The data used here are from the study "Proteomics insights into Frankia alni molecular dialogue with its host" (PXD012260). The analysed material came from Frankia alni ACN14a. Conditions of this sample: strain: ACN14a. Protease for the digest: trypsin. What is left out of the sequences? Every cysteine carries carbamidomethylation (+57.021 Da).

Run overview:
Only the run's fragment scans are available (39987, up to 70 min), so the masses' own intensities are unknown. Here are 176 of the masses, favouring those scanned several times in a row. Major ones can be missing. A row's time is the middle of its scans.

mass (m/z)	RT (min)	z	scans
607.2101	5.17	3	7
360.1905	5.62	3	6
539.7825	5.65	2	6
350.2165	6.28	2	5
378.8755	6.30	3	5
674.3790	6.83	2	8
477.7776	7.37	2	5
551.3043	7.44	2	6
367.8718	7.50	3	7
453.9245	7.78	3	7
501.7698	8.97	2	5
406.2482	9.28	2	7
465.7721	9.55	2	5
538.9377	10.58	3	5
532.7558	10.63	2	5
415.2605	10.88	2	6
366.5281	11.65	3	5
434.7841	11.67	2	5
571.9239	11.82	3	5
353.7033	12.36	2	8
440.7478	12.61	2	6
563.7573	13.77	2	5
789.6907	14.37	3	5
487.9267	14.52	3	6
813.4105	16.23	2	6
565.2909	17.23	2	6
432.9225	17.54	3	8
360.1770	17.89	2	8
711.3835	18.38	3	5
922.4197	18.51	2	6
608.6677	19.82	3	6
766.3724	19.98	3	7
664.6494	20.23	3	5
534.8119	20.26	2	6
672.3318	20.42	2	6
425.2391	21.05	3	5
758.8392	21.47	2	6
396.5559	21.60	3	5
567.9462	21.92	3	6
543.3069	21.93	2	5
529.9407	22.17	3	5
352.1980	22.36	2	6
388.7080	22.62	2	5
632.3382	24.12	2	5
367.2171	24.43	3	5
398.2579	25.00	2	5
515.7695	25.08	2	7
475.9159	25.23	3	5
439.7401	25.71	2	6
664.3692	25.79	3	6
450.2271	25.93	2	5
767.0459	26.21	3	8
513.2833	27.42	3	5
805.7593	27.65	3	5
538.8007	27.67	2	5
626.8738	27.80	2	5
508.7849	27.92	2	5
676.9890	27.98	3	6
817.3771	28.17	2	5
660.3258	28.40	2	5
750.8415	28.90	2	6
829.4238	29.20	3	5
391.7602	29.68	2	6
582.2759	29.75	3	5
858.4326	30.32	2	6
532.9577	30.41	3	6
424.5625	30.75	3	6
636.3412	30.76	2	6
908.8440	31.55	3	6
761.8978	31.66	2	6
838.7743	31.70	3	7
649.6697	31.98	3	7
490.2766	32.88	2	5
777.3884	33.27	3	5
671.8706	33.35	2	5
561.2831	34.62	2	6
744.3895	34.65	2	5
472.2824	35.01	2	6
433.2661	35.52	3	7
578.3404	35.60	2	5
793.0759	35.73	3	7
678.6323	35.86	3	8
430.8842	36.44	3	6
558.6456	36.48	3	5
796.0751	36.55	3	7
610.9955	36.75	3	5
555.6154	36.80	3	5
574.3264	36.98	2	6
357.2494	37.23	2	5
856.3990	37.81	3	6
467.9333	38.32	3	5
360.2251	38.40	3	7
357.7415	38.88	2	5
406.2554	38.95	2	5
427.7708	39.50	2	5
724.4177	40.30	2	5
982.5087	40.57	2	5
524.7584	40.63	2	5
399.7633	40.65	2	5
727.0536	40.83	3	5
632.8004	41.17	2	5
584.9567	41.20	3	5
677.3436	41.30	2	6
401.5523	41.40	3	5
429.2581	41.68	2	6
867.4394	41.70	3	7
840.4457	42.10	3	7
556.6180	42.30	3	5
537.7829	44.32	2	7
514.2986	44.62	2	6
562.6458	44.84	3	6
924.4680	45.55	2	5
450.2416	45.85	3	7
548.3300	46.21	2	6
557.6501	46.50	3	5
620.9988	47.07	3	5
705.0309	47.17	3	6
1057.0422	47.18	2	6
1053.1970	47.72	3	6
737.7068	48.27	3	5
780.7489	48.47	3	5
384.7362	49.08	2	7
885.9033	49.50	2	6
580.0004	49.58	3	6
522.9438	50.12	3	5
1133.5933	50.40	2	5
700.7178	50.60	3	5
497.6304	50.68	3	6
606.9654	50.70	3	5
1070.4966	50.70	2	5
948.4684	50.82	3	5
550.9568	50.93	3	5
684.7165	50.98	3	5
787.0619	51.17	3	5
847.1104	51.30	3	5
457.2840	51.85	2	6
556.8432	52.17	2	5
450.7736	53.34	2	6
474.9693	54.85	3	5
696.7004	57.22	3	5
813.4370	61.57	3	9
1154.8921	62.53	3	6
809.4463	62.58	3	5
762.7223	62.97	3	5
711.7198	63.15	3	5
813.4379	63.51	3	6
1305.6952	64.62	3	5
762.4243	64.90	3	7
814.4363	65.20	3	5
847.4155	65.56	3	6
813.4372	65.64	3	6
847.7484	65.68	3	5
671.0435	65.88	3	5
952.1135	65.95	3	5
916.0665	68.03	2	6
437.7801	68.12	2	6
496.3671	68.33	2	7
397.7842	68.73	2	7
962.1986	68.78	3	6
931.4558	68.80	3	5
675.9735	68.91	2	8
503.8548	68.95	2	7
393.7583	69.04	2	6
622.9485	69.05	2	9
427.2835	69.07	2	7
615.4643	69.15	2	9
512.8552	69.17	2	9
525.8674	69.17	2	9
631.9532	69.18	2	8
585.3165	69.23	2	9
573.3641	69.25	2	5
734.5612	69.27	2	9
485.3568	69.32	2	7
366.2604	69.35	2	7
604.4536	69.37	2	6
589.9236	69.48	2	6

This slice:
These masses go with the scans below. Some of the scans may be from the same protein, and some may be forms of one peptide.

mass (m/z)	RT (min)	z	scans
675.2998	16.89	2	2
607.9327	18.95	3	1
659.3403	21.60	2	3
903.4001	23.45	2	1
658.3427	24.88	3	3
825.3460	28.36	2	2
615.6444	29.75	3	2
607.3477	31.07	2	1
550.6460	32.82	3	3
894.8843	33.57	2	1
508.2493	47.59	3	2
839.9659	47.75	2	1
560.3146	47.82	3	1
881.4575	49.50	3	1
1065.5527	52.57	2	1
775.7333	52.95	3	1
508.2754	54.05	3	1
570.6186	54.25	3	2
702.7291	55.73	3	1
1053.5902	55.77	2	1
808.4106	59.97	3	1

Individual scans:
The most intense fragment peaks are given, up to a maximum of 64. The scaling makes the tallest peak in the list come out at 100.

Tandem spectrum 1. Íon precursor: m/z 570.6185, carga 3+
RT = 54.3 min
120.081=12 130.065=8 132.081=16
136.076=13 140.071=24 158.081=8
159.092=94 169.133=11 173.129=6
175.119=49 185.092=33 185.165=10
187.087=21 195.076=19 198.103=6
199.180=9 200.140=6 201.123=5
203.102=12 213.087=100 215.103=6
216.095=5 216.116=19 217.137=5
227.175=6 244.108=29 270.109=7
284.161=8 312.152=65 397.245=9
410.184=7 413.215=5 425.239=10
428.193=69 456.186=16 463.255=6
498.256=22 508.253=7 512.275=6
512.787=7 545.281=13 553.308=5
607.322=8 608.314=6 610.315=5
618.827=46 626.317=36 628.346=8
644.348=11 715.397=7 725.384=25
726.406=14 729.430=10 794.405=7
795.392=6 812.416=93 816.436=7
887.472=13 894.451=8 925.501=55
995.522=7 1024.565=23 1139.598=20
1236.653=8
Match: ETGWPDVLSVQWHR (prob. 99%)
Source protein: Bifunctional purine biosynthesis protein PurH (purH, Q0RRJ4)
Peak labels: 213.087 is b2-H2O, 159.092 is immonium W, 812.416 is y6, 925.501 is y7, 175.119 is y1, 618.827 is y10 2+, 626.317 is y4, 244.108 is int(GW), 725.384 is y5, 1024.565 is y8, 498.256 is y3, 1139.598 is y9, 456.186 is b4-H2O, 203.102 is a2, 425.239 is int(PDVL), 1236.653 is y10, 512.787 is y8 2+, 794.405 is y6-H2O, 270.109 is b3-H2O, 795.392 is y6-NH3, 173.129 is int(LS-CO), 512.275 is int(PDVLS), 215.103 is int(DV), 463.255 is y7 2+, 610.315 is y10-NH3 2+, 201.123 is int(LS)

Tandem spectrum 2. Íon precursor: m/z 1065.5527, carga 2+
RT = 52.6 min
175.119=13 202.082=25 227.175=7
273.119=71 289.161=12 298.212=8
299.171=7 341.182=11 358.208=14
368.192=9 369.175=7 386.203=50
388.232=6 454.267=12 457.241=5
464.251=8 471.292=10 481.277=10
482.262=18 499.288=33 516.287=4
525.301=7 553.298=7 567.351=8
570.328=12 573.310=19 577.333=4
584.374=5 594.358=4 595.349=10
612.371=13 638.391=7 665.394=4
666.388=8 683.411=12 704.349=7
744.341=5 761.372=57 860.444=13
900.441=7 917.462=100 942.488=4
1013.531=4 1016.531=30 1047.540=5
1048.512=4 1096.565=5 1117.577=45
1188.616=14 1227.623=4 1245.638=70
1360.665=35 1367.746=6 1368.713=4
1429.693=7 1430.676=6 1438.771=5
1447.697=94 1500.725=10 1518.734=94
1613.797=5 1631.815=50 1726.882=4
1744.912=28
Match: SNAILLASDGATVGVGMGQVNR (prob. 99%)
Source protein: Bifunctional purine biosynthesis protein PurH (purH, Q0RRJ4)
Peak labels: 917.462 is y9, 1518.734 is y16, 1447.697 is y15, 273.119 is b3, 1245.638 is y13, 761.372 is y7, 1631.815 is y17, 386.203 is b4, 1117.577 is y11, 1360.665 is y14, 499.288 is b5, 1016.531 is y10, 1744.912 is y18, 202.082 is b2, 573.310 is y5, 482.262 is b5-NH3, 1188.616 is y12, 358.208 is a4, 612.371 is b6, 860.444 is y8, 175.119 is y1, 683.411 is b7, 289.161 is y2, 471.292 is a5, 1500.725 is y16-H2O, 481.277 is b5-H2O, 595.349 is b6-NH3, 368.192 is b4-H2O, 666.388 is b7-NH3, 298.212 is int(AIL), 227.175 is int(IL), 1429.693 is y15-H2O, 704.349 is y6, 369.175 is b4-NH3, 900.441 is y9-NH3, 299.171 is int(NAI), 1430.676 is y15-NH3, 388.232 is y3, 1096.565 is b12-H2O, 584.374 is a6, 1613.797 is y17-H2O, 744.341 is y7-NH3, 516.287 is y4, 665.394 is b7-H2O, 1726.882 is y18-H2O, 594.358 is b6-H2O, 942.488 is b10, 1013.531 is b11, 1227.623 is y13-H2O

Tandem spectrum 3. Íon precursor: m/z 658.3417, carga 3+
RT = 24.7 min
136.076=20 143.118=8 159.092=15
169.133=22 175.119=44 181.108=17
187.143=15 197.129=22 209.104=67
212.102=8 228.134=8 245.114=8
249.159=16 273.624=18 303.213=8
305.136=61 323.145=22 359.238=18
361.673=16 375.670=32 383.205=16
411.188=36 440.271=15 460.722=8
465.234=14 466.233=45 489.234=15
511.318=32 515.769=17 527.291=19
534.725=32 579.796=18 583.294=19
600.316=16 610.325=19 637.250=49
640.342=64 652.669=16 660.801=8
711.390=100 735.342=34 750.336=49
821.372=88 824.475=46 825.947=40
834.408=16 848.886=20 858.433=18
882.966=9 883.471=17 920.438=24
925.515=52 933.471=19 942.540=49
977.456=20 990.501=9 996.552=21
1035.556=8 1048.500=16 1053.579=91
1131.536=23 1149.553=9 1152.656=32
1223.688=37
Match: HANPCGIAVGATIAEAHRK (prob. 99%)
Source protein: Bifunctional purine biosynthesis protein PurH (purH, Q0RRJ4)
Peak labels: 711.390 is y6, 1053.579 is y10, 821.372 is b8, 209.104 is b2, 640.342 is y5, 305.136 is b3-H2O, 925.515 is y8, 637.250 is b6, 750.336 is b7, 824.475 is y7, 825.947 is y16 2+, 1223.688 is y12, 411.188 is b8 2+, 375.670 is b7 2+, 511.318 is y4, 1152.656 is y11, 920.438 is b9, 1131.536 is b12-H2O, 323.145 is b3, 996.552 is y9, 977.456 is b10, 527.291 is y10 2+, 181.108 is a2, 883.471 is y17 2+ 13C, 652.669 is parent-NH3 3+, 1048.500 is b11, 440.271 is y3, 489.234 is b10 2+, 882.966 is y17 2+, 1149.553 is b12, 303.213 is y2, 460.722 is b9 2+, 212.102 is int(NP), 1035.556 is y10-H2O, 228.134 is int(AVG)

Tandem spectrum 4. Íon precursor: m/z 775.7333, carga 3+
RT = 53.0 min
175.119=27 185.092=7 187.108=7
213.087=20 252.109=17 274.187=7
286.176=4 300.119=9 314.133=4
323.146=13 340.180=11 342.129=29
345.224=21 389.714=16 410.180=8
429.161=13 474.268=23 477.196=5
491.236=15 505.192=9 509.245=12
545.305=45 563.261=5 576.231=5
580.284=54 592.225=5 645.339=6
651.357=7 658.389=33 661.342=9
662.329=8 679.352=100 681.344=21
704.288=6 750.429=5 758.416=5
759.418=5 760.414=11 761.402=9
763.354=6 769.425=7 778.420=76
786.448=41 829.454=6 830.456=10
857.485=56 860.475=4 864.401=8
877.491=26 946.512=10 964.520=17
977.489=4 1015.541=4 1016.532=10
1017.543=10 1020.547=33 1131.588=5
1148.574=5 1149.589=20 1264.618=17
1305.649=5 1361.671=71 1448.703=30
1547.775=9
Match: NHASVAVVVSPDEYAQLAEAVR (prob. 99%)
Source protein: Bifunctional purine biosynthesis protein PurH (purH, Q0RRJ4)
Peak labels: 679.352 is b7, 778.420 is b8, 1361.671 is y12, 857.485 is y8, 580.284 is b6, 545.305 is y5, 786.448 is y7, 658.389 is y6, 1020.547 is y9, 1448.703 is y13, 342.129 is int(PDE), 175.119 is y1, 877.491 is b9, 474.268 is y4, 345.224 is y3, 681.344 is y12 2+, 1149.589 is y10, 213.087 is int(PD), 1264.618 is y11, 964.520 is b10, 252.109 is b2, 389.714 is b8 2+, 491.236 is b5-H2O, 323.146 is b3, 429.161 is int(SPDE), 509.245 is b5, 340.180 is b7 2+, 760.414 is b8-H2O, 946.512 is b10-H2O, 300.119 is int(SPD), 761.402 is b8-NH3, 505.192 is int(PDEY), 661.342 is b7-H2O, 1547.775 is y14, 662.329 is b7-NH3, 410.180 is b4, 185.092 is int(SP), 651.357 is a7, 274.187 is y2, 769.425 is y7-NH3, 187.108 is int(SV), 704.288 is int(PDEYAQ), 576.231 is int(PDEYA), 750.429 is a8, 1305.649 is b13, 1131.588 is y10-H2O, 563.261 is b6-NH3, 286.176 is int(VVS)

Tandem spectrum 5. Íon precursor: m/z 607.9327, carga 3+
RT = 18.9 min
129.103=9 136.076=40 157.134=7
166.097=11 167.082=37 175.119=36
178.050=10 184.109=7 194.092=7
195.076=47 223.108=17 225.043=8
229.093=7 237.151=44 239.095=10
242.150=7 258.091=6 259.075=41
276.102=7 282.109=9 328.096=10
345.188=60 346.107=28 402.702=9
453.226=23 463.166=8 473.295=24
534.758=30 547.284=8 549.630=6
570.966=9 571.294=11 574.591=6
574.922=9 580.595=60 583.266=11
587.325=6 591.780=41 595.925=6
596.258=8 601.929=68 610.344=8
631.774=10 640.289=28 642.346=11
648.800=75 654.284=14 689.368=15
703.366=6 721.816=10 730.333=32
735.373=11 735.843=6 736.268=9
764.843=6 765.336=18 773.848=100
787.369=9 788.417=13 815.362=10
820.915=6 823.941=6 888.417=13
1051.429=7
Match: QM[+15.9949]SYNNYTDTDAARR (prob. 99%)
Source protein: Bifunctional purine biosynthesis protein PurH (purH, Q0RRJ4)
Peak labels: 773.848 is y13 2+, 648.800 is y11 2+, 601.929 is parent-H2O 3+, 345.188 is y6 2+, 237.151 is y4 2+, 259.075 is b2-NH3, 591.780 is y10 2+, 136.076 is immonium Y, 175.119 is y1, 730.333 is y12 2+, 534.758 is y9 2+, 346.107 is b3-NH3, 640.289 is y11-NH3 2+, 473.295 is y4, 453.226 is y8 2+, 765.336 is y13-NH3 2+, 689.368 is y6, 888.417 is y8-NH3, 583.266 is y10-NH3 2+, 571.294 is y5-NH3, 721.816 is y12-NH3 2+, 787.369 is y7-NH3, 402.702 is y7 2+, 736.268 is b6-H2O, 229.093 is int(NN), 276.102 is b2, 764.843 is y13-H2O 2+, 258.091 is b2-H2O

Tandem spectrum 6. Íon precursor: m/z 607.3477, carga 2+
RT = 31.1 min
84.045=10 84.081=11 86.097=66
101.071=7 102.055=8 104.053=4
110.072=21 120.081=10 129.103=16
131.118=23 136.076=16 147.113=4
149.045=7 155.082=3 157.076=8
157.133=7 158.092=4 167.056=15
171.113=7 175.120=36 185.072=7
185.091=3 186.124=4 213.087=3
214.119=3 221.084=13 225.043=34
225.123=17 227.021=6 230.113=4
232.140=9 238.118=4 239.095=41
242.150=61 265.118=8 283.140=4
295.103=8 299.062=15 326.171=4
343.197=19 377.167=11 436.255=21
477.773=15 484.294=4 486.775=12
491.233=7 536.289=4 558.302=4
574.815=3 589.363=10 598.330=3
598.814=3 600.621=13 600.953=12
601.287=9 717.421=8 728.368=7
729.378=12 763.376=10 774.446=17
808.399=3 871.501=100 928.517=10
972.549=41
Match: LQTPGQTTVLR (prob. 99%)
Source protein: DNA polymerase III subunit alpha (dnaE, Q0RHH7)
Peak labels: 871.501 is y8, 86.097 is immonium L/I, 242.150 is b2, 972.549 is y9, 175.120 is y1, 436.255 is y8 2+, 343.197 is b3, 774.446 is y7, 225.123 is b2-NH3, 477.773 is y9-H2O 2+, 486.775 is y9 2+, 84.045 is immonium Q-NH3, 589.363 is y5, 717.421 is y6, 101.071 is immonium Q, 230.113 is int(QT), 158.092 is y1-NH3, 326.171 is b3-NH3, 283.140 is int(PGQ), 155.082 is int(PG)

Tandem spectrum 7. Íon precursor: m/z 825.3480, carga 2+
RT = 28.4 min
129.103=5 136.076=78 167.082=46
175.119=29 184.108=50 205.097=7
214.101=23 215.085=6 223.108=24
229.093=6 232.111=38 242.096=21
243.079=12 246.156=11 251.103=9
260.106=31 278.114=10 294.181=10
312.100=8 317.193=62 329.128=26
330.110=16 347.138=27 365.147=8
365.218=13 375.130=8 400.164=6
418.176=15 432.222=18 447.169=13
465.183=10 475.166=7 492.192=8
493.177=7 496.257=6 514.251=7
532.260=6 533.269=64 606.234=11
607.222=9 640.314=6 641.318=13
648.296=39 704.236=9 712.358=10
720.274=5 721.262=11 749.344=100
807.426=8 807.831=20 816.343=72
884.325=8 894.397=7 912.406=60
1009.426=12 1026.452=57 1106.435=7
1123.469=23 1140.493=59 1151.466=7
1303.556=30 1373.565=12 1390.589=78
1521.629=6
Match: QMSYNNYTDTDAAR (prob. 99%)
Source protein: Bifunctional purine biosynthesis protein PurH (purH, Q0RRJ4)
Peak labels: 749.344 is y7, 136.076 is immonium Y, 1390.589 is y12, 816.343 is parent-H2O 2+, 533.269 is y5, 317.193 is y3, 912.406 is y8, 1140.493 is y10, 1026.452 is y9, 648.296 is y6, 232.111 is a2, 260.106 is b2, 1303.556 is y11, 175.119 is y1, 347.138 is b3, 329.128 is b3-H2O, 223.108 is int(SY-CO), 1123.469 is y10-NH3, 242.096 is b2-H2O, 432.222 is y4, 330.110 is b3-NH3, 243.079 is b2-NH3, 1373.565 is y12-NH3, 1009.426 is y9-NH3, 246.156 is y2, 606.234 is b5-H2O, 721.262 is b6-NH3, 278.114 is int(YN), 607.222 is b5-NH3, 251.103 is int(SY), 365.147 is int(SYN), 492.192 is b4-H2O, 884.325 is b7-NH3, 493.177 is b4-NH3, 894.397 is y8-H2O, 1521.629 is y13, 229.093 is int(NN), 720.274 is b6-H2O

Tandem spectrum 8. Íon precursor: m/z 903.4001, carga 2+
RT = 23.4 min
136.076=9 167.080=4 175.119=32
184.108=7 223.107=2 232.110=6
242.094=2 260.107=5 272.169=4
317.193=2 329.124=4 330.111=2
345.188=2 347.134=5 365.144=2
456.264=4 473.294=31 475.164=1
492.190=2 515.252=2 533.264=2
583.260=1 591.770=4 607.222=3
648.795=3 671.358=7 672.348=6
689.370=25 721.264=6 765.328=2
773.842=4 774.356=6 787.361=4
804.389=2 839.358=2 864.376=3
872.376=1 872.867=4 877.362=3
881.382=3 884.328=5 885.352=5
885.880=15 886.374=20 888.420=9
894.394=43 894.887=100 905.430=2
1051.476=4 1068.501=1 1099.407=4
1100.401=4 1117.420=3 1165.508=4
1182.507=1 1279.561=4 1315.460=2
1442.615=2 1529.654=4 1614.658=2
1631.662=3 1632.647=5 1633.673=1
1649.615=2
Relative to scan 5, the neutral mass is about 15.99 Da lighter. Recurring here: that scan's y1, y4, y6, y10 2+, y11 2+ and y13 2+. Shifted by that mass: that scan's b2 to 260.107.
Match: QMSYNNYTDTDAARR (prob. 99%)
Source protein: Bifunctional purine biosynthesis protein PurH (purH, Q0RRJ4)
Peak labels: 894.887 is parent-NH3 2+, 894.394 is parent-H2O 2+, 175.119 is y1, 473.294 is y4, 689.370 is y6, 888.420 is y8-NH3, 136.076 is immonium Y, 671.358 is y6-H2O, 232.110 is a2, 672.348 is y6-NH3, 721.264 is b6-NH3, 260.107 is b2, 884.328 is b7-NH3, 347.134 is b3, 787.361 is y7-NH3, 1051.476 is y9-NH3, 773.842 is y13 2+, 1100.401 is b9-NH3, 591.770 is y10 2+, 1529.654 is y13-NH3, 329.124 is b3-H2O, 1099.407 is b9-H2O, 456.264 is y4-NH3, 1279.561 is y11-NH3, 1165.508 is y10-NH3, 1117.420 is b9, 607.222 is b5-NH3, 1631.662 is b14, 648.795 is y11 2+, 1315.460 is b11-H2O, 905.430 is y8, 1614.658 is b14-NH3, 242.094 is b2-H2O, 765.328 is y13-NH3 2+, 1442.615 is y12-NH3, 492.190 is b4-H2O, 330.111 is b3-NH3, 804.389 is y7, 839.358 is y14 2+, 365.144 is int(SYN), 583.260 is y10-NH3 2+, 1068.501 is y9

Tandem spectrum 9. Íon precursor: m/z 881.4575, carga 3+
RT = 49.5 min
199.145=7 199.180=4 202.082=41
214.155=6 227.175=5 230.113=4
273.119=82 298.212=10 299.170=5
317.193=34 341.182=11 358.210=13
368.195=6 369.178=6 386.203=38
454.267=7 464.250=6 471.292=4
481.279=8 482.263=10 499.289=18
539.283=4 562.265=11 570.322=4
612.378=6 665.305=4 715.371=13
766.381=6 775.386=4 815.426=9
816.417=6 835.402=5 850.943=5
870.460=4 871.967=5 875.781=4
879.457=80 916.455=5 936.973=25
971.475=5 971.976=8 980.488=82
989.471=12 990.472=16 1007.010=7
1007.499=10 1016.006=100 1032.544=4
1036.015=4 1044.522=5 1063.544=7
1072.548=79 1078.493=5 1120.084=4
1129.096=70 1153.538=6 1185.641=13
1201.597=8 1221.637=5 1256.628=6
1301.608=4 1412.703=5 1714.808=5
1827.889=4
Compared with scan 2, this peptide measures about 512.26 Da heavier. Recurring here: scan 2's b2, b3, b4, b5 and b6.
Match: SNAILLASDGATVGVGMGQVNRVDAAR (prob. 90%)
Source protein: Bifunctional purine biosynthesis protein PurH (purH, Q0RRJ4)
Peak labels: 1016.006 is y21 2+, 980.488 is y20 2+, 273.119 is b3, 879.457 is y18 2+, 1072.548 is y22 2+, 1129.096 is y23 2+, 202.082 is b2, 386.203 is b4, 317.193 is y3, 936.973 is y19 2+, 499.289 is b5, 715.371 is y14 2+, 358.210 is a4, 1185.641 is y24 2+, 482.263 is b5-NH3, 1007.499 is y21-NH3 2+, 298.212 is int(AIL), 815.426 is y16 2+, 971.976 is y20-NH3 2+, 481.279 is b5-H2O, 1007.010 is y21-H2O 2+, 1063.544 is y22-H2O 2+, 369.178 is b4-NH3, 368.195 is b4-H2O, 612.378 is b6, 1256.628 is y12-NH3, 850.943 is y17 2+, 971.475 is y20-H2O 2+, 227.175 is int(IL), 1412.703 is y14-NH3, 299.170 is int(NAI), 471.292 is a5, 875.781 is parent-NH3 3+, 199.180 is int(IL-CO), 230.113 is int(GAT), 870.460 is y18-H2O 2+, 1120.084 is y23-H2O 2+

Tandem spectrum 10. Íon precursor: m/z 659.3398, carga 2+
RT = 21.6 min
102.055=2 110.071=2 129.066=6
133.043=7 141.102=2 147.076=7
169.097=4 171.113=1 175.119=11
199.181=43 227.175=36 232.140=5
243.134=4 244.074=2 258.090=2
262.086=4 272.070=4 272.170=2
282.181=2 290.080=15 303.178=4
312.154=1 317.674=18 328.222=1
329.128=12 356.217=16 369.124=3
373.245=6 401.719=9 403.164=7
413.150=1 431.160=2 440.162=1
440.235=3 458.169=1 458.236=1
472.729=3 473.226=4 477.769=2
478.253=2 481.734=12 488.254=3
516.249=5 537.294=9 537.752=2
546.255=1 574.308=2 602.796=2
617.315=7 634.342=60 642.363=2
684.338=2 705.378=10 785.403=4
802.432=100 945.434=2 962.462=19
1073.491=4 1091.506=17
Match: LLECPAPPHQR (prob. 99%)
Source protein: Bifunctional purine biosynthesis protein PurH (purH, Q0RRJ4)
Peak labels: 802.432 is y7, 634.342 is y5, 199.181 is a2, 227.175 is b2, 962.462 is y8, 317.674 is y5 2+, 1091.506 is y9, 356.217 is b3, 290.080 is int(EC), 481.734 is y8 2+, 329.128 is int(CPA), 175.119 is y1, 705.378 is y6, 537.294 is y4, 401.719 is y7 2+, 133.043 is immonium C(cam), 617.315 is y5-NH3, 403.164 is int(LEC), 516.249 is b4, 303.178 is y2, 243.134 is int(LE), 473.226 is y8-NH3 2+, 272.070 is int(EC-H2O), 262.086 is int(EC-CO), 1073.491 is y9-H2O, 785.403 is y7-NH3, 169.097 is int(PA), 440.235 is y3, 488.254 is a4, 684.338 is b6, 602.796 is y10 2+, 945.434 is y8-NH3, 141.102 is int(PA-CO), 102.055 is immonium E, 258.090 is int(CP), 110.071 is immonium H, 458.169 is int(ECPA), 328.222 is a3, 546.255 is y9 2+

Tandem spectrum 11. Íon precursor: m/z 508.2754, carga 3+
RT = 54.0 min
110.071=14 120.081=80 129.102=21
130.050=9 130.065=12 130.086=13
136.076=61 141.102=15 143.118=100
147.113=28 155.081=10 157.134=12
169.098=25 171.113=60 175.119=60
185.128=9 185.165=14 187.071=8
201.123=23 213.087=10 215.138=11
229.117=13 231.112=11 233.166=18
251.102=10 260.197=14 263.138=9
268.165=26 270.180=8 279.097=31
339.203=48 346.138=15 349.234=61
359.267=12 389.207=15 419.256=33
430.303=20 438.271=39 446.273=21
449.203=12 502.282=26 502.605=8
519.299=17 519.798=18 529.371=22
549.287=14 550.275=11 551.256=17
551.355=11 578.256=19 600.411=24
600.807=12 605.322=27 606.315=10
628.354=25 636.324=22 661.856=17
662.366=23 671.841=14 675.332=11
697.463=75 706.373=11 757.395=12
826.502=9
Match: AVYDFTEPAVAVIK (prob. 99%)
Source protein: Bifunctional purine biosynthesis protein PurH (purH, Q0RRJ4)
Peak labels: 143.118 is a2, 120.081 is immonium F, 697.463 is y7, 136.076 is immonium Y, 349.234 is y7 2+, 171.113 is b2, 339.203 is int(PAVA), 438.271 is int(PAVAV), 279.097 is int(YD), 147.113 is y1, 268.165 is int(PAV), 169.098 is int(PA), 600.411 is y6, 529.371 is y5, 129.102 is y1-H2O, 430.303 is y4, 578.256 is b5-H2O, 141.102 is int(PA-CO), 260.197 is y2, 130.086 is y1-NH3, 359.267 is y3, 449.203 is b4, 551.355 is int(PAVAVI), 251.102 is int(YD-CO), 826.502 is y8, 263.138 is int(VY), 270.180 is int(VAV), 502.605 is parent-NH3 3+

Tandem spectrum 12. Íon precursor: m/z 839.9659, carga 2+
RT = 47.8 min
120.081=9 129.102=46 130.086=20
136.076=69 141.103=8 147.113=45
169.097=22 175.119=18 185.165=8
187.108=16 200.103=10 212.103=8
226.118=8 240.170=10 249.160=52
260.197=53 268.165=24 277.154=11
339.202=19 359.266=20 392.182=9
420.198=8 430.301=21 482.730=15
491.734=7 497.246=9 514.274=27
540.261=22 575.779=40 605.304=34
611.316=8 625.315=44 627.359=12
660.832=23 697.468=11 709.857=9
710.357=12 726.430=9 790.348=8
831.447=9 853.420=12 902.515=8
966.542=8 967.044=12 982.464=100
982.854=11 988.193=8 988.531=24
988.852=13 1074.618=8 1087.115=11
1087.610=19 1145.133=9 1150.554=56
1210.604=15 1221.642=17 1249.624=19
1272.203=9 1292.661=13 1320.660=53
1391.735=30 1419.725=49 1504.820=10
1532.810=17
Relative to scan 11, this peptide measures about 156.11 Da heavier. The peaks in common include scan 11's y1, y2, y3, y4 and y7. Shifted by that mass: that scan's b4 to 605.304 (b5 here).
Match: RAVYDFTEPAVAVIK (prob. 99%)
Source protein: Bifunctional purine biosynthesis protein PurH (purH, Q0RRJ4)
Peak labels: 982.464 is b8, 136.076 is immonium Y, 1150.554 is b10, 260.197 is y2, 1320.660 is b12, 1419.725 is b13, 129.102 is y1-H2O, 147.113 is y1, 625.315 is b11 2+, 575.779 is b10 2+, 605.304 is b5, 1391.735 is a13, 268.165 is int(PAV), 660.832 is b12 2+, 540.261 is b9 2+, 169.097 is int(PA), 430.301 is y4, 130.086 is y1-NH3, 359.266 is y3, 1249.624 is b11, 339.202 is int(PAVA), 1532.810 is b14, 482.730 is b8-H2O 2+, 1292.661 is a12, 853.420 is b7, 697.468 is y7, 1504.820 is a14, 120.081 is immonium F, 831.447 is parent-NH3 2+, 141.103 is int(PA-CO), 1074.618 is y10, 491.734 is b8 2+

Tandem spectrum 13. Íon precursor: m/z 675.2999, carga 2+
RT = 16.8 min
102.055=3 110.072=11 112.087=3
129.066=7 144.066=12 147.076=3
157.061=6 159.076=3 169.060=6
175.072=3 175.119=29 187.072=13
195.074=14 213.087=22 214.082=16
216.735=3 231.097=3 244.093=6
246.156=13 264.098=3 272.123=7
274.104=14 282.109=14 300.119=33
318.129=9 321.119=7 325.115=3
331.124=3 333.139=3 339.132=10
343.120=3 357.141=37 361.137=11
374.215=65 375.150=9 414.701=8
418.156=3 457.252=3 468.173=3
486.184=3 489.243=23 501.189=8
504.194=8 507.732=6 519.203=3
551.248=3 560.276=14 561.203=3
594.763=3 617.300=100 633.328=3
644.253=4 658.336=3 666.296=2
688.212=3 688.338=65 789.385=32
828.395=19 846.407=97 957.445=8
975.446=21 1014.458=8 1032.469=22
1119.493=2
Match: [+42.0106]-TSSGEGTAGADGAAR (prob. 99%)
Source protein: Bifunctional purine biosynthesis protein PurH (purH, Q0RRJ4)
Peak labels: 617.300 is y7, 846.407 is y10, 688.338 is y8, 374.215 is y4, 357.141 is b4-H2O, 300.119 is b3-H2O, 789.385 is y9, 175.119 is y1, 489.243 is y5, 1032.469 is y12, 213.087 is b2-H2O, 975.446 is y11, 828.395 is y10-H2O, 560.276 is y6, 274.104 is int(SGE), 246.156 is y2, 187.072 is int(GE), 144.066 is b1, 361.137 is int(SSGE), 318.129 is b3, 375.150 is b4, 1014.458 is y12-H2O, 957.445 is y11-H2O, 504.194 is b5, 414.701 is y10-H2O 2+, 129.066 is int(AG), 244.093 is int(GEG), 157.061 is int(SS-H2O), 169.060 is int(GE-H2O), 507.732 is y12-H2O 2+, 644.253 is b7-H2O, 159.076 is int(GT), 594.763 is y14-H2O 2+, 486.184 is b5-H2O, 551.248 is y13-H2O 2+, 147.076 is int(SS-CO), 231.097 is b2, 331.124 is int(SGEG), 112.087 is immonium R-NH3, 175.072 is int(SS), 102.055 is immonium E, 1119.493 is y13, 666.296 is parent-H2O 2+

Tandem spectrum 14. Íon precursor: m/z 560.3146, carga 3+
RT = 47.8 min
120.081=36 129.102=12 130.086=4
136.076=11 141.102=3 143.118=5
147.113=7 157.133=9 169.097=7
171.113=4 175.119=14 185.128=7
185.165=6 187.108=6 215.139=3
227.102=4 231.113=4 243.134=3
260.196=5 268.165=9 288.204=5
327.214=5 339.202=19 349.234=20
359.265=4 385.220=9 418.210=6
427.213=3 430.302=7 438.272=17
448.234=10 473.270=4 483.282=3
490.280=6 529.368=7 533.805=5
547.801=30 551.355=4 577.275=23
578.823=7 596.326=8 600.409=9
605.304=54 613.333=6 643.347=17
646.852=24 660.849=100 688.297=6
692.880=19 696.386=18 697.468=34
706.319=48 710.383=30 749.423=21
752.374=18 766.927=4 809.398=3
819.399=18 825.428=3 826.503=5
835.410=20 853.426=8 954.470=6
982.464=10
Same neutral mass as scan 12, in a different charge state and at about the same time. The peaks in common include that scan's b5, b7, b8, y1, y2, y3 and y4.
Match: RAVYDFTEPAVAVIK (prob. 90%)
Source protein: Bifunctional purine biosynthesis protein PurH (purH, Q0RRJ4)
Peak labels: 605.304 is b5, 120.081 is immonium F, 835.410 is b7-H2O, 349.234 is y7 2+, 339.202 is int(PAVA), 752.374 is b6, 438.272 is int(PAVAV), 129.102 is y1-H2O, 136.076 is immonium Y, 982.464 is b8, 268.165 is int(PAV), 600.409 is y6, 853.426 is b7, 430.302 is y4, 147.113 is y1, 529.368 is y5, 418.210 is b7-H2O 2+, 954.470 is a8, 490.280 is b4, 826.503 is y8, 327.214 is b3, 260.196 is y2, 551.355 is int(PAVAVI), 130.086 is y1-NH3, 359.265 is y3, 825.428 is a7, 427.213 is b7 2+

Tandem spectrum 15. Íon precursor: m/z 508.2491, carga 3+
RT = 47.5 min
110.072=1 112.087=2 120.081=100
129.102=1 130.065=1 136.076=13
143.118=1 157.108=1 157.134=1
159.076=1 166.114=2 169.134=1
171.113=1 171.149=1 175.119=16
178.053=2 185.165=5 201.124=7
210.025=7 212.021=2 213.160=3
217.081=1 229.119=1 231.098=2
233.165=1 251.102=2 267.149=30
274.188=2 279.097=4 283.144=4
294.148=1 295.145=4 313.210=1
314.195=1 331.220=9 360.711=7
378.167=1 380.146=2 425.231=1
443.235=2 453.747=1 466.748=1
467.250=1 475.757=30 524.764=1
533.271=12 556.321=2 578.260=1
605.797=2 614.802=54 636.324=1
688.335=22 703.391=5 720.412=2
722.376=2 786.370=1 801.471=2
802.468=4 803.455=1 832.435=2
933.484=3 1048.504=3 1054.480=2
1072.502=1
Match: FFYDTEFIERR (prob. 99%)
Source protein: 3'-5' exoribonuclease (FRAAL5085, Q0RFL7)
Peak labels: 120.081 is immonium F, 614.802 is y9 2+, 475.757 is y7 2+, 267.149 is a2, 688.335 is y10 2+, 175.119 is y1, 136.076 is immonium Y, 533.271 is y8 2+, 331.220 is y2, 360.711 is y5 2+, 703.391 is y5-NH3, 295.145 is b2, 279.097 is int(YD), 1048.504 is y8-NH3, 933.484 is y7-NH3, 605.797 is y9-H2O 2+, 443.235 is y3-NH3, 112.087 is immonium R-NH3, 556.321 is y4-NH3, 251.102 is int(YD-CO), 832.435 is y6-NH3, 720.412 is y5, 166.114 is y2 2+, 380.146 is int(YDT), 231.098 is int(TE), 313.210 is y2-H2O, 217.081 is int(DT), 314.195 is y2-NH3, 466.748 is y7-H2O 2+, 425.231 is y6 2+, 157.108 is y1-H2O, 378.167 is int(TEF)

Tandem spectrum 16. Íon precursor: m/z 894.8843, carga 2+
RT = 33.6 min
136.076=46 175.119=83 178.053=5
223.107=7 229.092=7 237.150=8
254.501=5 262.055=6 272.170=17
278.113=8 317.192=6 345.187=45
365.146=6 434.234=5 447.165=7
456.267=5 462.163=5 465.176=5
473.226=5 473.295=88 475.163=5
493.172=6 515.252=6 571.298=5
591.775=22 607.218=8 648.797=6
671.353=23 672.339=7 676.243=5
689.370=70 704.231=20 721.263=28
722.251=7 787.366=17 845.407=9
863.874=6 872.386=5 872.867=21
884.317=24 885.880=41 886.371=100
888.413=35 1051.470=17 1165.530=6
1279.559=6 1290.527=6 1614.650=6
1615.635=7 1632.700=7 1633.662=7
Compared with scan 8, this peptide measures about 17.03 Da lighter. The peaks in common include scan 8's y1, y4, y6, y10 2+ and y11 2+. Moved by the same mass: scan 8's b14 to 1614.650.
Match: [-17.0265]-QMSYNNYTDTDAARR (prob. 99%)
Source protein: Bifunctional purine biosynthesis protein PurH (purH, Q0RRJ4)
Peak labels: 886.371 is parent-NH3 2+, 473.295 is y4, 175.119 is y1, 689.370 is y6, 136.076 is immonium Y, 885.880 is parent-H2O 2+, 888.413 is y8-NH3, 721.263 is b6, 884.317 is b7, 671.353 is y6-H2O, 591.775 is y10 2+, 704.231 is b6-NH3, 1051.470 is y9-NH3, 787.366 is y7-NH3, 278.113 is int(YN), 607.218 is b5, 672.339 is y6-NH3, 229.092 is int(NN), 493.172 is b4, 648.797 is y11 2+, 1165.530 is y10-NH3, 1614.650 is b14, 365.146 is int(SYN), 1279.559 is y11-NH3, 571.298 is y5-NH3, 456.267 is y4-NH3, 475.163 is b4-H2O

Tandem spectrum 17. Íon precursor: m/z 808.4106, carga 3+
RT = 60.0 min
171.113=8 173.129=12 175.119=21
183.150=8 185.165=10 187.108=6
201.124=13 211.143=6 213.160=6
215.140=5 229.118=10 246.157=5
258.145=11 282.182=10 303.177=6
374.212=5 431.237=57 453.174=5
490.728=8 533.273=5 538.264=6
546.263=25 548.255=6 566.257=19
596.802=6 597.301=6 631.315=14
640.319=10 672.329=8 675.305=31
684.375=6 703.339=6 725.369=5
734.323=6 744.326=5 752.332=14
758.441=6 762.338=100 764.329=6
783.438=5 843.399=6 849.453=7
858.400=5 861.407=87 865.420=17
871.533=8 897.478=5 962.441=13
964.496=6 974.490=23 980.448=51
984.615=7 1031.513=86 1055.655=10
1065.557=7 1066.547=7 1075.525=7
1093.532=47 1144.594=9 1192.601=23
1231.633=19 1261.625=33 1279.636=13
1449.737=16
Match: EADHLWLDLVSIGIVSEDGAQR (prob. 99%)
Source protein: 3'-5' exoribonuclease (FRAAL5085, Q0RFL7)
Peak labels: 762.338 is y7, 861.407 is y8, 1031.513 is y10, 431.237 is y4, 980.448 is b8, 1093.532 is b9, 1261.625 is b11-H2O, 675.305 is y6, 546.263 is y5, 974.490 is y9, 1192.601 is b10, 175.119 is y1, 1231.633 is y12, 566.257 is b5, 865.420 is b7, 1449.737 is b13, 752.332 is b6, 631.315 is b11-H2O 2+, 962.441 is b8-H2O, 1279.636 is b11, 201.124 is int(SI), 173.129 is int(SI-CO), 258.145 is int(SIG), 229.118 is int(LD), 640.319 is b11 2+, 185.165 is int(LV-CO), 1144.594 is y11, 171.113 is int(IG), 490.728 is b8 2+, 1075.525 is b9-H2O, 597.301 is b10 2+ 13C, 843.399 is y8-H2O, 213.160 is int(LV), 734.323 is b6-H2O, 303.177 is y2, 538.264 is b9-H2O 2+, 187.108 is int(VS), 596.802 is b10 2+, 725.369 is b13 2+, 744.326 is y7-H2O, 374.212 is y3, 453.174 is b4

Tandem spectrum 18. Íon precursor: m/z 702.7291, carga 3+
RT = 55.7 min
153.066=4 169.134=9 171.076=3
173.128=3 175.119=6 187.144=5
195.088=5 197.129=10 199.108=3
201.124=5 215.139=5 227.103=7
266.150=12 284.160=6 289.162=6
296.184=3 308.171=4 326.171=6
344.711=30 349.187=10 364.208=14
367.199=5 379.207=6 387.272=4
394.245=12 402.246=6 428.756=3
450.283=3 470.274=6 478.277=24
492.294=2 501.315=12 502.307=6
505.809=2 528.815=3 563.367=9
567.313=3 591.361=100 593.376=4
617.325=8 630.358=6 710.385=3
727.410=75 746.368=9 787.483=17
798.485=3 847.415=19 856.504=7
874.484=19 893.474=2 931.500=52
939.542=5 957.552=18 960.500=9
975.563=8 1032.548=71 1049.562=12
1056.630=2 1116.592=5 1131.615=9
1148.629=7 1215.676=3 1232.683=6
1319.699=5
Match: HGLAVIPVSTVTGFPEVLGGR (prob. 99%)
Source protein: Bifunctional purine biosynthesis protein PurH (purH, Q0RRJ4)
Peak labels: 591.361 is b6, 727.410 is y7, 1032.548 is y10, 931.500 is y9, 344.711 is b7 2+, 478.277 is b5, 874.484 is y8, 957.552 is b10-H2O, 787.483 is b8, 364.208 is y7 2+, 266.150 is int(PVS-H2O), 394.245 is b8 2+, 501.315 is y5, 197.129 is int(PV), 563.367 is a6, 169.134 is int(PV-CO), 1131.615 is y11, 975.563 is b10, 856.504 is b9-H2O, 227.103 is int(PE), 402.246 is y4, 289.162 is y3, 379.207 is b4, 284.160 is int(PVS), 175.119 is y1, 630.358 is y6, 326.171 is int(PEV), 1319.699 is y13, 195.088 is b2, 201.124 is int(TV), 308.171 is b3, 296.184 is b6 2+, 450.283 is a5, 173.128 is int(TV-CO), 528.815 is b11-H2O 2+, 428.756 is b9-H2O 2+, 710.385 is y7-NH3, 199.108 is int(PE-CO), 1056.630 is b11-H2O
Likely interfering peptide: LTLEIAHDVGVLTEDDIVR, charge 3, m/z 703.38; its peaks: 215.139 is b2, 387.272 is y3, 617.325 is y5, 746.368 is y6, 847.415 is y7, 893.474 is b8, 960.500 is y8, 1049.562 is b10, 1116.592 is y10, 1148.629 is b11

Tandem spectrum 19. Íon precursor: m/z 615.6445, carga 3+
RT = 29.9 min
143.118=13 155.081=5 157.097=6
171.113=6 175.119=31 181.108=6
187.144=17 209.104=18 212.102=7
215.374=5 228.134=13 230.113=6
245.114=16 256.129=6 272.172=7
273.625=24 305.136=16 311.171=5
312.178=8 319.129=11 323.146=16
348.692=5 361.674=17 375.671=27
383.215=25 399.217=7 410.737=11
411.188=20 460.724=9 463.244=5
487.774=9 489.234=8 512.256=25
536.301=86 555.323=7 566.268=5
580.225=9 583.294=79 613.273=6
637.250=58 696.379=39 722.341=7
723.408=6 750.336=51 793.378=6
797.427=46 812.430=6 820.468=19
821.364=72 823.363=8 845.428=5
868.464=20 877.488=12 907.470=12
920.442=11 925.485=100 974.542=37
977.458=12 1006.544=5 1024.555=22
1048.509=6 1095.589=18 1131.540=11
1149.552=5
Compared with scan 3, the neutral mass is about 128.09 Da lighter. Shared peaks include scan 3's b8, b8 2+, b9, b9 2+, b10, b10 2+, b11 and b12. Moved by the same mass: scan 3's y2 to 175.119 (y1 here), y3 to 312.178 (y2 here), y5 to 512.256 (y4 here), y6 to 583.294 (y5 here), y7 to 696.379 (y6 here).
Match: HANPCGIAVGATIAEAHR (prob. 99%)
Source protein: Bifunctional purine biosynthesis protein PurH (purH, Q0RRJ4)
Peak labels: 925.485 is y9, 583.294 is y5, 821.364 is b8, 637.250 is b6, 750.336 is b7, 797.427 is y7, 696.379 is y6, 175.119 is y1, 375.671 is b7 2+, 383.215 is y3, 512.256 is y4, 1024.555 is y10, 868.464 is y8, 411.188 is b8 2+, 1095.589 is y11, 209.104 is b2, 323.146 is b3, 305.136 is b3-H2O, 143.118 is int(GI-CO), 228.134 is int(AVG), 977.458 is b10, 907.470 is y9-H2O, 319.129 is b6 2+, 920.442 is b9, 1131.540 is b12-H2O, 580.225 is b5, 460.724 is b9 2+, 312.178 is y2, 489.234 is b10 2+, 722.341 is a7, 399.217 is y7 2+, 212.102 is int(NP), 230.113 is int(GAT), 793.378 is a8, 181.108 is a2, 171.113 is int(GI), 157.097 is int(VG), 1048.509 is b11, 463.244 is y9 2+, 1149.552 is b12, 1006.544 is y10-H2O, 566.268 is y5-NH3, 845.428 is y17-H2O 2+, 348.692 is y6 2+

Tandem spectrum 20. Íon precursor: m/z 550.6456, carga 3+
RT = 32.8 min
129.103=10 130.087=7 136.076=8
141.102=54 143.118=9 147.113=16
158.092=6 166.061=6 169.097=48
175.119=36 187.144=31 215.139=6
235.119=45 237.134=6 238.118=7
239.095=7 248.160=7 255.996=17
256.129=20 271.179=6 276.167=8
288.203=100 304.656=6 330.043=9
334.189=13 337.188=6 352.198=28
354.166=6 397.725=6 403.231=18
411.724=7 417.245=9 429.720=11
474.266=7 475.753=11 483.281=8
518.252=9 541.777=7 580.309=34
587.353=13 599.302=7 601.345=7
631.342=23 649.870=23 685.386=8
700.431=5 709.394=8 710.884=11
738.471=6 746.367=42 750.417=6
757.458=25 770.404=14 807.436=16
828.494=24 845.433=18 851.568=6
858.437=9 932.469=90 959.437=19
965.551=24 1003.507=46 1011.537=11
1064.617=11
Match: TLHPHVHAGLLADLR (prob. 99%)
Source protein: Bifunctional purine biosynthesis protein PurH (purH, Q0RRJ4)
Peak labels: 288.203 is y2, 235.119 is int(HP), 175.119 is y1, 187.144 is a2, 352.198 is b3, 757.458 is y7, 965.551 is y9, 828.494 is y8, 649.870 is y12 2+, 403.231 is y3, 334.189 is b3-H2O, 587.353 is y5, 1064.617 is y10, 475.753 is b9 2+, 709.394 is y13-H2O 2+, 685.386 is b6, 483.281 is y9 2+, 599.302 is int(PHVHAG), 601.345 is y11 2+, 474.266 is y4, 411.724 is b7 2+, 237.134 is int(HV), 215.139 is b2, 271.179 is y2-NH3, 158.092 is y1-NH3, 700.431 is y6

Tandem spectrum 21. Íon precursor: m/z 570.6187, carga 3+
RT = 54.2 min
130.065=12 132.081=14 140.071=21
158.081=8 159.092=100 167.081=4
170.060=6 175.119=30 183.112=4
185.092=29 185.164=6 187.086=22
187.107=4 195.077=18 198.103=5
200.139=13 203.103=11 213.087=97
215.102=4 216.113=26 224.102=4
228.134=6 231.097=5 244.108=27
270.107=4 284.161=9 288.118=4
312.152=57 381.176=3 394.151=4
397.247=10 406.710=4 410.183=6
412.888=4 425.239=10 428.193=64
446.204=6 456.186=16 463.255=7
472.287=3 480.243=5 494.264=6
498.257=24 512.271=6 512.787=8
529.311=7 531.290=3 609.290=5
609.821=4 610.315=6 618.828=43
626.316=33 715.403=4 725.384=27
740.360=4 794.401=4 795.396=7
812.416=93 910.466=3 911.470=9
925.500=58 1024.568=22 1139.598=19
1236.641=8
Same precursor as scan 1 and at about the same time. Shared peaks include scan 1's y6, y7, y7 2+, y8, y8 2+, y9, y10 and y10 2+.
Match: ETGWPDVLSVQWHR (prob. 99%)
Source protein: Bifunctional purine biosynthesis protein PurH (purH, Q0RRJ4)
Peak labels: 159.092 is immonium W, 213.087 is b2-H2O, 812.416 is y6, 925.500 is y7, 618.828 is y10 2+, 626.316 is y4, 175.119 is y1, 725.384 is y5, 244.108 is int(GW), 216.113 is int(GW-CO), 498.257 is y3, 1024.568 is y8, 1139.598 is y9, 456.186 is b4-H2O, 200.139 is int(VQ-CO), 203.103 is a2, 425.239 is int(PDVL), 1236.641 is y10, 512.787 is y8 2+, 463.255 is y7 2+, 795.396 is y6-NH3, 228.134 is int(VQ), 512.271 is int(PDVLS), 610.315 is y10-NH3 2+, 231.097 is b2, 480.243 is y3-H2O, 609.290 is y4-NH3, 187.107 is int(SV), 270.107 is b3-H2O, 406.710 is y6 2+, 215.102 is int(DV), 794.401 is y6-H2O, 288.118 is b3, 609.821 is y10-H2O 2+

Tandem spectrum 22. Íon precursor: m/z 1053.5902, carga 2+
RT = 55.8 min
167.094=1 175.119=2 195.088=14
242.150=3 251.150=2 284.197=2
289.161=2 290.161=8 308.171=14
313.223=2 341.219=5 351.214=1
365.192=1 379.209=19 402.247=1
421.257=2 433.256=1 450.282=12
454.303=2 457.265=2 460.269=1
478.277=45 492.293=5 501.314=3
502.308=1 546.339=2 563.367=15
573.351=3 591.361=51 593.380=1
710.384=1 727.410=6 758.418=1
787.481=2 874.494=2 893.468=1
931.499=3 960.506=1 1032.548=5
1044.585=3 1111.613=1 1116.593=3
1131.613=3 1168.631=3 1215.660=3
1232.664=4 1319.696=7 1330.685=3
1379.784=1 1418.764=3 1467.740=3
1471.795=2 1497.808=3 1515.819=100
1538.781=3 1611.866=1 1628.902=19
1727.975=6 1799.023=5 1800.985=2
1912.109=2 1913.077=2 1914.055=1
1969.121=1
The same neutral mass as scan 18, at another charge and at about the same time. The peaks in common include scan 18's y3, y4, y5, y7, y9, y10, y11 and y13.
Match: HGLAVIPVSTVTGFPEVLGGR (prob. 99%)
Source protein: Bifunctional purine biosynthesis protein PurH (purH, Q0RRJ4)
Peak labels: 1515.819 is y15, 591.361 is b6, 478.277 is b5, 379.209 is b4, 1628.902 is y16, 563.367 is a6, 195.088 is b2, 308.171 is b3, 450.282 is a5, 290.161 is b3-H2O, 1319.696 is y13, 1727.975 is y17, 727.410 is y7, 1032.548 is y10, 341.219 is int(GLAV), 1232.664 is y12, 931.499 is y9, 1497.808 is y15-H2O, 1418.764 is y14, 1044.585 is parent-H2O 2+, 501.314 is y5, 242.150 is int(GLA), 573.351 is b6-H2O, 1131.613 is y11, 175.119 is y1, 787.481 is b8, 289.161 is y3, 284.197 is int(LAV), 460.269 is b5-H2O, 1969.121 is y20, 402.247 is y4, 351.214 is a4, 1611.866 is y16-NH3, 710.384 is y7-NH3, 758.418 is y15 2+, 167.094 is a2, 1914.055 is b20-H2O
Likely interfering peptide: LTLEIAHDVGVLTEDDIVR, charge 2, m/z 1054.57; its peaks: 457.265 is b4, 893.468 is b8, 960.506 is y8, 1116.593 is y10, 1215.660 is y11, 1330.685 is y12, 1467.740 is y13, 1538.781 is y14

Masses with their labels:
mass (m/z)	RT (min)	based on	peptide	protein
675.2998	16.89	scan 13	[+42.0106]-TSSGEGTAGADGAAR	purH
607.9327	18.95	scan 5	QM[+15.9949]SYNNYTDTDAARR	purH
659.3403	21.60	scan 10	LLECPAPPHQR	purH
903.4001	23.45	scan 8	QMSYNNYTDTDAARR	purH
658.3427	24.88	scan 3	HANPCGIAVGATIAEAHRK	purH
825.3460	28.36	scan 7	QMSYNNYTDTDAAR	purH
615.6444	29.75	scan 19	HANPCGIAVGATIAEAHR	purH
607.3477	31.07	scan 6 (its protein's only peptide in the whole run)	LQTPGQTTVLR	dnaE (rests on one peptide)
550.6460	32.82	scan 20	TLHPHVHAGLLADLR	purH
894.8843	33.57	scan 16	[-17.0265]-QMSYNNYTDTDAARR	purH
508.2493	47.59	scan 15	FFYDTEFIERR	3'-5' exoribonuclease (Q0RFL7)
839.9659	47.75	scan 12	RAVYDFTEPAVAVIK	purH
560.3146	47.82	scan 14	RAVYDFTEPAVAVIK	purH
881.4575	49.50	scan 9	SNAILLASDGATVGVGMGQVNRVDAAR	purH
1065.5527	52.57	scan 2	SNAILLASDGATVGVGMGQVNR	purH
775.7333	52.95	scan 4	NHASVAVVVSPDEYAQLAEAVR	purH
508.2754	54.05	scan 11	AVYDFTEPAVAVIK	purH
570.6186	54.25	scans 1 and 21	ETGWPDVLSVQWHR	purH
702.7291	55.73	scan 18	HGLAVIPVSTVTGFPEVLGGR	purH
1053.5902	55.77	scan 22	HGLAVIPVSTVTGFPEVLGGR	purH
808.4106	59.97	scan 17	EADHLWLDLVSIGIVSEDGAQR	3'-5' exoribonuclease (Q0RFL7)

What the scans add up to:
- Scans 1, 2, 3, 4, 5, 7, 8, 9, 10, 11, 12, 13, 14, 16, 18, 19, 20, 21 and 22: 14 peptides of Bifunctional purine biosynthesis protein PurH (purH, Q0RRJ4). These scans cover residues 2-16, 71-91, 94-108, 165-186, 229-242, 280-327, 384-394 and 451-477 of its 548 residues.
- Scans 15 and 17: 2 peptides of 3'-5' exoribonuclease (FRAAL5085, Q0RFL7). These scans cover residues 5-37 of its 176 residues.